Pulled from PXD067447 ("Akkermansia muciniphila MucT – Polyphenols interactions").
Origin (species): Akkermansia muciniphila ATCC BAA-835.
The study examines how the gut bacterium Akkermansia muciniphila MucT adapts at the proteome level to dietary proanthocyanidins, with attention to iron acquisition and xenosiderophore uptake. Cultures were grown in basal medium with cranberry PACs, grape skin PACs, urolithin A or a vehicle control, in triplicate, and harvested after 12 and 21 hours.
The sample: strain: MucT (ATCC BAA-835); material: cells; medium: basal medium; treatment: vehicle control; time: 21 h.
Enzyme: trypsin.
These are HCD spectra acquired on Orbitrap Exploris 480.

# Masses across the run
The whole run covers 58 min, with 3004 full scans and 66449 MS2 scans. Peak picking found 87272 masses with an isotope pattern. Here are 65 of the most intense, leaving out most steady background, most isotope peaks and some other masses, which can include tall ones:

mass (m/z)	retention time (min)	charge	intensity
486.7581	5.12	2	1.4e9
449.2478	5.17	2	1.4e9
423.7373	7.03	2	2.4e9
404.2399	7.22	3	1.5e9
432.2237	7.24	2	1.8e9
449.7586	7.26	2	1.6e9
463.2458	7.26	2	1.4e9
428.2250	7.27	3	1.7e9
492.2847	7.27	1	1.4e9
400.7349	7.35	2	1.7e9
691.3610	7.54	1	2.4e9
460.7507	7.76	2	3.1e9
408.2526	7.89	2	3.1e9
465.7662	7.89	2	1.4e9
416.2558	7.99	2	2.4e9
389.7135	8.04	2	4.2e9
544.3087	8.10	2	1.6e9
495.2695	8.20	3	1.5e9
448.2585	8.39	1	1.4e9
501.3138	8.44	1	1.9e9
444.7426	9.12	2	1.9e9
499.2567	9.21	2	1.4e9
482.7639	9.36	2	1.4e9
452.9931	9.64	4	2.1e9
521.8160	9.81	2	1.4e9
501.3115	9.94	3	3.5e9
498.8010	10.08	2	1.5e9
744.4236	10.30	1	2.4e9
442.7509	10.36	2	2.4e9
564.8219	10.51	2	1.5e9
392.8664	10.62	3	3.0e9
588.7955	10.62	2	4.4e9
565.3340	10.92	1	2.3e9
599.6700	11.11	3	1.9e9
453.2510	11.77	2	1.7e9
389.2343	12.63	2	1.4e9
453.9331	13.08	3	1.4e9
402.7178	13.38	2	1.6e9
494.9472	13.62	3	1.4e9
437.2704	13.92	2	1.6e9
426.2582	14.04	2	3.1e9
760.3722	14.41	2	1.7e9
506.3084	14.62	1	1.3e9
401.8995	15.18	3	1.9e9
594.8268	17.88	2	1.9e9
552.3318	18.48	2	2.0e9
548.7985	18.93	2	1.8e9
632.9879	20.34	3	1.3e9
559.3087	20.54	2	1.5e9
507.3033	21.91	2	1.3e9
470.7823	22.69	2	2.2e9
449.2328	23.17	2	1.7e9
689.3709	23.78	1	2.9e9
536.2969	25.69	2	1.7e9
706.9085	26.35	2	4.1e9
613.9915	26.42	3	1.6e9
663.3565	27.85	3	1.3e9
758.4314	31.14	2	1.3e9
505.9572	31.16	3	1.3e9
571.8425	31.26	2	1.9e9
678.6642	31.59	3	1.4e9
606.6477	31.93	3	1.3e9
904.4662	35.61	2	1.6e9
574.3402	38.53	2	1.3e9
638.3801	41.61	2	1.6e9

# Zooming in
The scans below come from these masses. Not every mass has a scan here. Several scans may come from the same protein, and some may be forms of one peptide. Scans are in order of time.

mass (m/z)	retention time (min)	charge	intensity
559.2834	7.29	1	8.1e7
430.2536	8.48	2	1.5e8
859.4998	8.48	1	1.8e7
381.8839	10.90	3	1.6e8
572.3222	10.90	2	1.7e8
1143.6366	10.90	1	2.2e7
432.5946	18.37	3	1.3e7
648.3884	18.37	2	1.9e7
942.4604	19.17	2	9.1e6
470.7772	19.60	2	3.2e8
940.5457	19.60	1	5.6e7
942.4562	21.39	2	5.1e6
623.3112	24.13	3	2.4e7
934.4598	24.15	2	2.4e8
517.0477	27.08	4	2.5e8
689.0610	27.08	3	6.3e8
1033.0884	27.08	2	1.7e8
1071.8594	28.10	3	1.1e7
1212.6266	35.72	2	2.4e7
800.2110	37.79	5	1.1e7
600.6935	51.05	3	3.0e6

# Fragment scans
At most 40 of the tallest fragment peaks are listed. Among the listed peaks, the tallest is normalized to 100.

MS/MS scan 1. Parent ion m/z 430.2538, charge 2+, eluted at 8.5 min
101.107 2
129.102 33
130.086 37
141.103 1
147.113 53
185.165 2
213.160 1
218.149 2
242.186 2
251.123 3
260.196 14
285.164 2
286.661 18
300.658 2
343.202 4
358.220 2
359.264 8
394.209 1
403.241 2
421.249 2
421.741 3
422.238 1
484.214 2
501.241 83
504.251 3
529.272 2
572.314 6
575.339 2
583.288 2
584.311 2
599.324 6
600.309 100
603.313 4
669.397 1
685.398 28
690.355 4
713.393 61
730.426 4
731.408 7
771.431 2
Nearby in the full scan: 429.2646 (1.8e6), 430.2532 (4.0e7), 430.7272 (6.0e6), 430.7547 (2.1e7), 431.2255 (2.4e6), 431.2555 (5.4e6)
Call: AGRTDVLK (0.99)
Source protein: Polyribonucleotide nucleotidyltransferase (pnp, B2UNA9)
Annotated peaks: 600.309 -> b6; 501.241 -> b5; 713.393 -> b7; 147.113 -> y1; 130.086 -> y1-NH3; 129.102 -> y1-H2O; 685.398 -> a7; 260.196 -> y2; 359.264 -> y3; 572.314 -> a6; 251.123 -> b5++; 421.741 -> precursor-NH3++; 771.431 -> y7-NH3; 242.186 -> y2-H2O; 285.164 -> b3; 300.658 -> b6++; 575.339 -> y5; 185.165 -> internal VL-CO; 484.214 -> b5-NH3; 421.249 -> precursor-H2O++; 583.288 -> b6-NH3; 101.107 -> immonium K; 213.160 -> internal VL

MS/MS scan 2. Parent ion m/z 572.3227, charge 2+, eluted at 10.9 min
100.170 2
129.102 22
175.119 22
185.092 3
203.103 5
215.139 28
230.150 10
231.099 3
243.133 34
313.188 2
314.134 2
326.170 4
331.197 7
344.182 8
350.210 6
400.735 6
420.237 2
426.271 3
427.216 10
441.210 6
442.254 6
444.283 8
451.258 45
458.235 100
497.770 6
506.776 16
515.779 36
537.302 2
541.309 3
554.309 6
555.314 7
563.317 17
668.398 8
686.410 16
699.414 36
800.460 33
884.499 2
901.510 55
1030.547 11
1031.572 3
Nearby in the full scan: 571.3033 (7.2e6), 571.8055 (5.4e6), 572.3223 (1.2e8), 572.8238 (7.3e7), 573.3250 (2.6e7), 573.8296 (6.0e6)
Call: IETTKIPADR (0.99)
Source protein: Polyribonucleotide nucleotidyltransferase (pnp, B2UNA9)
Annotated peaks: 458.235 -> y4; 901.510 -> y8; 451.258 -> y8++; 699.414 -> y6; 515.779 -> y9++; 243.133 -> b2; 800.460 -> y7; 215.139 -> a2; 175.119 -> y1; 563.317 -> precursor-H2O++; 506.776 -> y9-H2O++; 686.410 -> b6; 1030.547 -> y9; 230.150 -> internal TK; 427.216 -> b4-H2O; 444.283 -> internal TTKI; 344.182 -> b3; 668.398 -> b6-H2O; 331.197 -> internal TTK; 555.314 -> b5-H2O; 350.210 -> y6++; 400.735 -> y7++; 441.210 -> y4-NH3; 442.254 -> y8-H2O++; 203.103 -> internal TT; 326.170 -> b3-H2O; 185.092 -> internal TT-H2O; 231.099 -> internal ET; 313.188 -> internal TTK-H2O

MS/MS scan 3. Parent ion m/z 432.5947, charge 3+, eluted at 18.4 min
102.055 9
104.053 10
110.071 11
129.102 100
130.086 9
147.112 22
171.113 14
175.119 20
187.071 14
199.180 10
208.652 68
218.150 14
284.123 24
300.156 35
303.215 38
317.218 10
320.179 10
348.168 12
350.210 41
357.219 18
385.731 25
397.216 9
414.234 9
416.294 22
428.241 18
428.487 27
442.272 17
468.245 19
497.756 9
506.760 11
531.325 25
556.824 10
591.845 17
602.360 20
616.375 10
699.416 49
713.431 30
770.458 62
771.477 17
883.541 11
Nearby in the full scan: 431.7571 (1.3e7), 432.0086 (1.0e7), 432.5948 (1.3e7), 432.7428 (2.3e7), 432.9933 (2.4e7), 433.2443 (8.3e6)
Call: IGELIGPGGKNIK (0.99)
Source protein: Polyribonucleotide nucleotidyltransferase (pnp, B2UNA9)
Annotated peaks: 129.102 -> y1-H2O; 770.458 -> y8; 300.156 -> b3; 713.431 -> y7; 385.731 -> y8++; 147.112 -> y1; 357.219 -> y7++; 591.845 -> y12++; 442.272 -> y9++; 171.113 -> b2; 883.541 -> y9; 616.375 -> y6; 130.086 -> y1-NH3; 102.055 -> immonium E

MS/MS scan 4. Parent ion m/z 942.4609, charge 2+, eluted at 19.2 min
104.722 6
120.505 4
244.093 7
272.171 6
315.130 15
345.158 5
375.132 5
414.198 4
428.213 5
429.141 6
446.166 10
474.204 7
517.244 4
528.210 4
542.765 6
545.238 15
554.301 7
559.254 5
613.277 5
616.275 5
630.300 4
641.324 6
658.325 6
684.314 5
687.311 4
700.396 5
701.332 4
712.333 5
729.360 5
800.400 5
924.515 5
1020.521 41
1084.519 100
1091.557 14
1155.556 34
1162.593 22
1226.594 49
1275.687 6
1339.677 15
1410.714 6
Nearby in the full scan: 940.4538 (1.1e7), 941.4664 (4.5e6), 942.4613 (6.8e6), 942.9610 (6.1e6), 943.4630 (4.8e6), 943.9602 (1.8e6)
Call: VMNEAIAAPAQM(+15.99)SPNAPR (0.90)
Source protein: Polyribonucleotide nucleotidyltransferase (pnp, B2UNA9)
Annotated peaks: 1084.519 -> y10; 1226.594 -> y12; 1020.521 -> y10-CH4SO; 1155.556 -> y11; 1162.593 -> y12-CH4SO; 545.238 -> b5; 315.130 -> internal NEA; 1339.677 -> y13; 1091.557 -> y11-CH4SO; 554.301 -> y5; 244.093 -> internal NE; 474.204 -> b4; 542.765 -> y10++; 1275.687 -> y13-CH4SO; 1410.714 -> y14; 272.171 -> y2; 658.325 -> b6; 800.400 -> b8; 729.360 -> b7; 375.132 -> internal MNE; 712.333 -> b7-NH3; 428.213 -> internal NEAI; 345.158 -> b3; 528.210 -> b5-NH3; 517.244 -> a5

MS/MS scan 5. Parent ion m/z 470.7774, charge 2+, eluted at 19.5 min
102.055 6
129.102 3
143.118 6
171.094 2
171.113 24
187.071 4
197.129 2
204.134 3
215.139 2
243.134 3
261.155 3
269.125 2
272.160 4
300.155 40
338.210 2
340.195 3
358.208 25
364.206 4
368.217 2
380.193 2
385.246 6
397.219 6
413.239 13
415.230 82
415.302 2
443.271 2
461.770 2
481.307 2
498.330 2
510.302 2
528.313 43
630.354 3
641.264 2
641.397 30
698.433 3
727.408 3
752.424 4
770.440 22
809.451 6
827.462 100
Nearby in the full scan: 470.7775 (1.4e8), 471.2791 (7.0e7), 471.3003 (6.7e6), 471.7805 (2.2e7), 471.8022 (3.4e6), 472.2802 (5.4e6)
Compared with scan 3, the neutral mass is about 355.22 Da lighter. Recurring here: that scan's b2 and b3. Shifted by that mass: that scan's y6 to 261.155 (y3 here), y7 to 358.208 (y4 here), y8 to 415.230 (y5 here), y9 to 528.313 (y6 here).
Call: IGELIGPGGK (0.99)
Source protein: Polyribonucleotide nucleotidyltransferase (pnp, B2UNA9)
Annotated peaks: 827.462 -> y9; 415.230 -> y5; 528.313 -> y6; 300.155 -> b3; 641.397 -> y7; 358.208 -> y4; 171.113 -> b2; 770.440 -> y8; 413.239 -> b4; 385.246 -> a4; 809.451 -> y9-H2O; 102.055 -> immonium E; 143.118 -> a2; 752.424 -> y8-H2O; 187.071 -> internal GE; 272.160 -> a3; 243.134 -> internal EL; 129.102 -> y1-H2O; 340.195 -> y4-H2O; 204.134 -> y2; 261.155 -> y3; 269.125 -> internal GPGG; 215.139 -> internal EL-CO; 461.770 -> precursor-H2O++

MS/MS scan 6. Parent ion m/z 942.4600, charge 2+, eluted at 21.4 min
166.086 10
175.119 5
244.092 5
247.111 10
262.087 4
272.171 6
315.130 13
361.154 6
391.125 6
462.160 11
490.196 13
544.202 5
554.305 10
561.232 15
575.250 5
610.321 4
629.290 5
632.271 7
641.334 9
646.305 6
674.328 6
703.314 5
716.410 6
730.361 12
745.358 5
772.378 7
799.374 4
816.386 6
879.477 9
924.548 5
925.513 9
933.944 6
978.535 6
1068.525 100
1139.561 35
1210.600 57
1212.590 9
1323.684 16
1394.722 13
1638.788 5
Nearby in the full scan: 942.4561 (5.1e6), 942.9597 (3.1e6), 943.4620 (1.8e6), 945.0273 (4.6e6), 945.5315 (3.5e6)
Call: VM(+15.99)NEAIAAPAQMSPNAPR (0.99)
Source protein: Polyribonucleotide nucleotidyltransferase (pnp, B2UNA9)
Annotated peaks: 1068.525 -> y10; 1210.600 -> y12; 1139.561 -> y11; 1323.684 -> y13; 561.232 -> b5; 315.130 -> internal NEA; 1394.722 -> y14; 490.196 -> b4; 554.305 -> y5; 247.111 -> b2; 641.334 -> y6; 772.378 -> y7; 933.944 -> precursor-NH3++; 272.171 -> y2; 361.154 -> b3; 816.386 -> b8; 391.125 -> internal M(+15.99)NE; 745.358 -> b7; 544.202 -> b5-NH3; 175.119 -> y1; 244.092 -> internal NE; 262.087 -> internal M(+15.99)N; 610.321 -> b6-CH4SO

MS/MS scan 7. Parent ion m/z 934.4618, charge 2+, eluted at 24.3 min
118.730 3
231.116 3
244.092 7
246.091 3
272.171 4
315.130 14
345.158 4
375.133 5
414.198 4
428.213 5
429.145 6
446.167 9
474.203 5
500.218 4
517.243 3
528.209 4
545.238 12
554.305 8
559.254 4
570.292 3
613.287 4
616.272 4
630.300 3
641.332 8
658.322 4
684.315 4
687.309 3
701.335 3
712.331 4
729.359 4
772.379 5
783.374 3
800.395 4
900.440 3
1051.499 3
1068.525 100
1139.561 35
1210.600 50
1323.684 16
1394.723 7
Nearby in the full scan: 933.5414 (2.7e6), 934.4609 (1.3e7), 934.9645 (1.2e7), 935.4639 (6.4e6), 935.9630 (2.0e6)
Against scan 6, the neutral mass is about 16.00 Da lighter. The peaks in common include that scan's y5, y6, y7, y10, y11, y12, y13 and y14. Moved by the same mass: that scan's b2 to 231.116, b3 to 345.158, b4 to 474.203, b5 to 545.238, b7 to 729.359.
Call: VMNEAIAAPAQMSPNAPR (0.99)
Source protein: Polyribonucleotide nucleotidyltransferase (pnp, B2UNA9)
Annotated peaks: 1068.525 -> y10; 1210.600 -> y12; 1139.561 -> y11; 1323.684 -> y13; 315.130 -> internal NEA; 545.238 -> b5; 446.167 -> internal MNEA; 554.305 -> y5; 641.332 -> y6; 244.092 -> internal NE; 1394.723 -> y14; 375.133 -> internal MNE; 474.203 -> b4; 772.379 -> y7; 428.213 -> internal NEAI; 729.359 -> b7; 658.322 -> b6; 272.171 -> y2; 345.158 -> b3; 800.395 -> b8; 712.331 -> b7-NH3; 528.209 -> b5-NH3; 517.243 -> a5; 900.440 -> y8; 1051.499 -> y10-NH3; 783.374 -> b8-NH3; 231.116 -> b2; 246.091 -> internal MN

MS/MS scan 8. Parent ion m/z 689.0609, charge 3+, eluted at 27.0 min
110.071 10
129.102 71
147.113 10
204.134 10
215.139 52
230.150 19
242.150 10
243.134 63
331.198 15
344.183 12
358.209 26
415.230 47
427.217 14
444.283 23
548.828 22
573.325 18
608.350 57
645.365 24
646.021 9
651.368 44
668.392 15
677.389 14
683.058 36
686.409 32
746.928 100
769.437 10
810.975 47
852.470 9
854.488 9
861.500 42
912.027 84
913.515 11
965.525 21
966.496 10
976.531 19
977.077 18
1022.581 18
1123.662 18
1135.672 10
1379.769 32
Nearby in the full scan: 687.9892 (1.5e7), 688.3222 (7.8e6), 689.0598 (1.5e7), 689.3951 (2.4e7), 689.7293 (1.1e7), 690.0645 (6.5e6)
Against scan 2, this peptide measures about 921.53 Da heavier. Recurring here: scan 2's b2, b3 and b6. Moved by the same mass, divided by the ion's charge: scan 2's y4 to 1379.769 (y14 here), y6++ to 810.975 (y16++ here), y7++ to 861.500 (y17++ here), y8++ to 912.027 (y18++ here).
Call: IETTKIPADRIGELIGPGGK (0.99)
Source protein: Polyribonucleotide nucleotidyltransferase (pnp, B2UNA9)
Annotated peaks: 746.928 -> y15++; 912.027 -> y18++; 129.102 -> y1-H2O; 243.134 -> b2; 608.350 -> y18+++; 215.139 -> a2; 415.230 -> y5; 810.975 -> y16++; 651.368 -> y19+++; 861.500 -> y17++; 683.058 -> precursor-H2O+++; 1379.769 -> y14; 686.409 -> b6; 358.209 -> y4; 444.283 -> internal TTKI; 548.828 -> y11++; 230.150 -> internal TK; 573.325 -> b5; 331.198 -> internal TTK; 668.392 -> b6-H2O; 427.217 -> b4-H2O; 344.183 -> b3; 769.437 -> b14++; 204.134 -> y2; 147.113 -> y1

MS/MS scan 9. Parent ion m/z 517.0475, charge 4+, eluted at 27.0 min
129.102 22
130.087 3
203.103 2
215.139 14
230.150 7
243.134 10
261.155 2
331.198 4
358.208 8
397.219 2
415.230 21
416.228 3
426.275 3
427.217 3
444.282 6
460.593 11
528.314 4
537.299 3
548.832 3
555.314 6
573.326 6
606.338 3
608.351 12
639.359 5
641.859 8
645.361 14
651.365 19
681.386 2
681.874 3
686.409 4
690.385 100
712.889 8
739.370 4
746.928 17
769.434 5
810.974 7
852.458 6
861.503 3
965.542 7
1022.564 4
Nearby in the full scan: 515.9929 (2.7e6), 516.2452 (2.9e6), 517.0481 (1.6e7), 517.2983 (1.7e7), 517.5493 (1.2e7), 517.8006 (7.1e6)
Same neutral mass as scan 8, in a different charge state and at about the same time. Shared peaks include scan 8's y4, y5, y11++, y15++, y16++, y17++, y18+++ and y19+++.
Call: IETTKIPADRIGELIGPGGK (0.99)
Source protein: Polyribonucleotide nucleotidyltransferase (pnp, B2UNA9)
Annotated peaks: 690.385 -> y14++; 129.102 -> y1-H2O; 415.230 -> y5; 651.365 -> y19+++; 746.928 -> y15++; 215.139 -> a2; 608.351 -> y18+++; 460.593 -> y14+++; 243.134 -> b2; 712.889 -> b13++; 358.208 -> y4; 641.859 -> y13++; 230.150 -> internal TK; 810.974 -> y16++; 555.314 -> b5-H2O; 444.282 -> internal TTKI; 573.326 -> b5; 769.434 -> b14++; 639.359 -> b12-H2O++; 528.314 -> y6; 686.409 -> b6; 331.198 -> internal TTK; 861.503 -> y17++; 606.338 -> y12++; 681.874 -> y14-NH3++; 427.217 -> b4-H2O; 130.087 -> y1-NH3; 548.832 -> y11++; 203.103 -> internal TT; 681.386 -> y14-H2O++; 261.155 -> y3

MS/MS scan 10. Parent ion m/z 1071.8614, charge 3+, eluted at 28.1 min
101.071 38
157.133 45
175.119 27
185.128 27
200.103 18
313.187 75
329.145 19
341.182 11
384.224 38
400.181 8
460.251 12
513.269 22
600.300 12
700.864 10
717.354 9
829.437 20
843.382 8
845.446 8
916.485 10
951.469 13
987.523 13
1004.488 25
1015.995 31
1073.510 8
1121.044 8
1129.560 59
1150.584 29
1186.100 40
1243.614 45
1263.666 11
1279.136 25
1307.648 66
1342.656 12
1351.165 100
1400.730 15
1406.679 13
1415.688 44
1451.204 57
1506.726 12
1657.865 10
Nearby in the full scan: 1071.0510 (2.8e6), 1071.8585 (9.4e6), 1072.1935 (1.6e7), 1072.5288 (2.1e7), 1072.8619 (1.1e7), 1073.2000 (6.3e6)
Call: AIQAESGADINIEEDGTVHIYAAKQEGLDR (0.99)
Source protein: Polyribonucleotide nucleotidyltransferase (pnp, B2UNA9)
Annotated peaks: 1351.165 -> y25++; 313.187 -> b3; 1307.648 -> y24++; 1129.560 -> y20++; 1451.204 -> y27++; 157.133 -> a2; 1243.614 -> y22++; 1415.688 -> y26++; 1186.100 -> y21++; 384.224 -> b4; 101.071 -> immonium Q; 1015.995 -> y18++; 1150.584 -> y10; 175.119 -> y1; 185.128 -> b2; 1279.136 -> y23++; 513.269 -> b5; 829.437 -> y15++; 329.145 -> internal QAE; 200.103 -> internal QA; 1400.730 -> y12; 951.469 -> y17++; 987.523 -> y9; 1406.679 -> y26-H2O++; 1342.656 -> y25-NH3++; 1506.726 -> y28-NH3++; 460.251 -> y4; 600.300 -> b6; 1263.666 -> y11; 916.485 -> y8; 1657.865 -> y15; 700.864 -> y12++; 717.354 -> y6; 845.446 -> y7; 843.382 -> b9; 1121.044 -> y20-NH3++

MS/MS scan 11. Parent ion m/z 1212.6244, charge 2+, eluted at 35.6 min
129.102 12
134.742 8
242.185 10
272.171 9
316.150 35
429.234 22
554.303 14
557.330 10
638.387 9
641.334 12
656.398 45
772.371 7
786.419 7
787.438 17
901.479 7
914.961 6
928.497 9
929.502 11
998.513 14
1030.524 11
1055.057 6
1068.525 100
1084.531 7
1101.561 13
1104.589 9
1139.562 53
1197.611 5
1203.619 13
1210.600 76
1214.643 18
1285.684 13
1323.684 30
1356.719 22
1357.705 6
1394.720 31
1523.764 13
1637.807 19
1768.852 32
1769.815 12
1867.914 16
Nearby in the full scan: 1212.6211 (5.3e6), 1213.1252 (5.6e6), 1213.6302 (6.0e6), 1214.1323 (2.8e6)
Relative to scan 7, the neutral mass is about 556.33 Da heavier. Shared peaks include scan 7's y5, y6, y7, y10, y11, y12, y13 and y14. Shifted by that mass: that scan's b2 to 787.438 (b7 here), b3 to 901.479 (b8 here), b4 to 1030.524 (b9 here), b5 to 1101.561 (b10 here), b6 to 1214.643 (b11 here).
Call: TDVLKVMNEAIAAPAQMSPNAPR (0.99)
Source protein: Polyribonucleotide nucleotidyltransferase (pnp, B2UNA9)
Annotated peaks: 1068.525 -> y10; 1210.600 -> y12; 1139.562 -> y11; 656.398 -> b6; 316.150 -> b3; 1768.852 -> y17; 1394.720 -> y14; 1323.684 -> y13; 429.234 -> b4; 1356.719 -> b13; 1637.807 -> y16; 1214.643 -> b11; 787.438 -> b7; 1867.914 -> y18; 998.513 -> y19++; 554.303 -> y5; 1203.619 -> precursor-H2O++; 1285.684 -> b12; 1101.561 -> b10; 1523.764 -> y15; 641.334 -> y6; 1030.524 -> b9; 242.185 -> internal LK; 557.330 -> b5; 272.171 -> y2; 638.387 -> b6-H2O; 1104.589 -> y21++; 1084.531 -> b10-NH3; 901.479 -> b8; 772.371 -> y7; 1055.057 -> y20++; 1197.611 -> b11-NH3

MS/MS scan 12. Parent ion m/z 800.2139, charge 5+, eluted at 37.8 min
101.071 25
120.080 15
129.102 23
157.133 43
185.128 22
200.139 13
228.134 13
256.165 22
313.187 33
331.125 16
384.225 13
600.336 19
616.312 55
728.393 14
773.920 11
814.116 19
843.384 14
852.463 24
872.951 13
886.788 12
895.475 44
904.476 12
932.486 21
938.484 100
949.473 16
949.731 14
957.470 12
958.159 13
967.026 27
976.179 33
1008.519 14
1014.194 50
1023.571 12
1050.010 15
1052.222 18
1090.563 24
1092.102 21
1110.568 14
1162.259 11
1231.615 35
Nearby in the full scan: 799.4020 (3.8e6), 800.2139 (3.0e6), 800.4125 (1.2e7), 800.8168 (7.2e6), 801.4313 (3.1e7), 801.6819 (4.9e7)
Call: AIQAESGADINIEEDGTVHIYAAKQEGLDRALELVTR as its M+1 isotope (0.85)
Source protein: Polyribonucleotide nucleotidyltransferase (pnp, B2UNA9)
Annotated peaks: 938.484 -> y25+++; 1014.194 -> y27+++; 895.475 -> y24+++; 157.133 -> a2; 976.179 -> y26+++; 313.187 -> b3; 967.026 -> y17++; 101.071 -> immonium Q; 852.463 -> y23+++; 185.128 -> b2; 1092.102 -> y19++; 814.116 -> y22+++; 600.336 -> y5-NH3; 331.125 -> internal SGAD; 843.384 -> b9; 384.225 -> b4; 200.139 -> internal AK; 228.134 -> internal IN; 1023.571 -> y18++

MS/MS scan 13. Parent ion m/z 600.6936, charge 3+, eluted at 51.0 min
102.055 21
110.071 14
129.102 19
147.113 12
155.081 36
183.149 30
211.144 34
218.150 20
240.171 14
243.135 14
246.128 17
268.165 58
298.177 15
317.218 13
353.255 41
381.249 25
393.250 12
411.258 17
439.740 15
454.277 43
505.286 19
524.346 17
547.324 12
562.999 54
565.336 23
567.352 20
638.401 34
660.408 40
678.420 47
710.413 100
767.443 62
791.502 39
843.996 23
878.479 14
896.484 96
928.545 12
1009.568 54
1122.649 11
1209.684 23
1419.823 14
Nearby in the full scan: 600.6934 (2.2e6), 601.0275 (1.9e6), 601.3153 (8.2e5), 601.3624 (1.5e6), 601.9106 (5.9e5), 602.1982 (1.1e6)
Call: LPGIPLSILEEAIHVAK (0.99)
Source protein: Polyribonucleotide nucleotidyltransferase (pnp, B2UNA9)
Annotated peaks: 710.413 -> y13++; 896.484 -> y8; 767.443 -> y7; 268.165 -> b3; 562.999 -> y16+++; 1009.568 -> y9; 678.420 -> b7; 454.277 -> y4; 353.255 -> a4; 660.408 -> b7-H2O; 791.502 -> b8; 155.081 -> internal PG; 638.401 -> y6; 211.144 -> b2; 183.149 -> a2; 381.249 -> b4; 565.336 -> internal PGIPLS; 1209.684 -> y11; 843.996 -> y16++; 102.055 -> immonium E; 218.150 -> y2; 129.102 -> y1-H2O; 505.286 -> y9++; 411.258 -> internal IPLS; 524.346 -> internal PLSIL; 439.740 -> y8-H2O++; 298.177 -> internal PLS; 1419.823 -> y13; 878.479 -> y8-H2O; 240.171 -> a3; 110.071 -> immonium H; 243.135 -> internal LE; 317.218 -> y3; 147.113 -> y1; 1122.649 -> y10

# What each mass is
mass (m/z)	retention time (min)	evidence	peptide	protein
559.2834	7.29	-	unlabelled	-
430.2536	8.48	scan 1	AGRTDVLK	pnp
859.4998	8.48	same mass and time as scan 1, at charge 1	AGRTDVLK	pnp
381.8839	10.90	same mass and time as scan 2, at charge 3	IETTKIPADR	pnp
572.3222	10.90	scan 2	IETTKIPADR	pnp
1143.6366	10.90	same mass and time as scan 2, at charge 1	IETTKIPADR	pnp
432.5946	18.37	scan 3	IGELIGPGGKNIK	pnp
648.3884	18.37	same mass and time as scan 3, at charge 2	IGELIGPGGKNIK	pnp
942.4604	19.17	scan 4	VMNEAIAAPAQM(+15.99)SPNAPR	pnp
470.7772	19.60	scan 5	IGELIGPGGK	pnp
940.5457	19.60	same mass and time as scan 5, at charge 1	IGELIGPGGK	pnp
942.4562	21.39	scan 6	VM(+15.99)NEAIAAPAQMSPNAPR	pnp
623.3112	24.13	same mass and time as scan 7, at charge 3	VMNEAIAAPAQMSPNAPR	pnp
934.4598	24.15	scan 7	VMNEAIAAPAQMSPNAPR	pnp
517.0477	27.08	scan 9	IETTKIPADRIGELIGPGGK	pnp
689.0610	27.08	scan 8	IETTKIPADRIGELIGPGGK	pnp
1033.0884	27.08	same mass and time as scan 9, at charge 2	IETTKIPADRIGELIGPGGK	pnp
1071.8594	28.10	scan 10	AIQAESGADINIEEDGTVHIYAAKQEGLDR	pnp
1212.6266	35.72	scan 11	TDVLKVMNEAIAAPAQMSPNAPR	pnp
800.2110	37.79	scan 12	AIQAESGADINIEEDGTVHIYAAKQEGLDRALELVTR as its M+1 isotope	pnp
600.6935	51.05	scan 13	LPGIPLSILEEAIHVAK	pnp

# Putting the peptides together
- Scans 1, 2, 3, 4, 5, 6, 7, 8, 9, 10, 11, 12 and 13: 10 peptides of Polyribonucleotide nucleotidyltransferase (pnp, B2UNA9). These scans cover residues 518-620 of its 714 residues.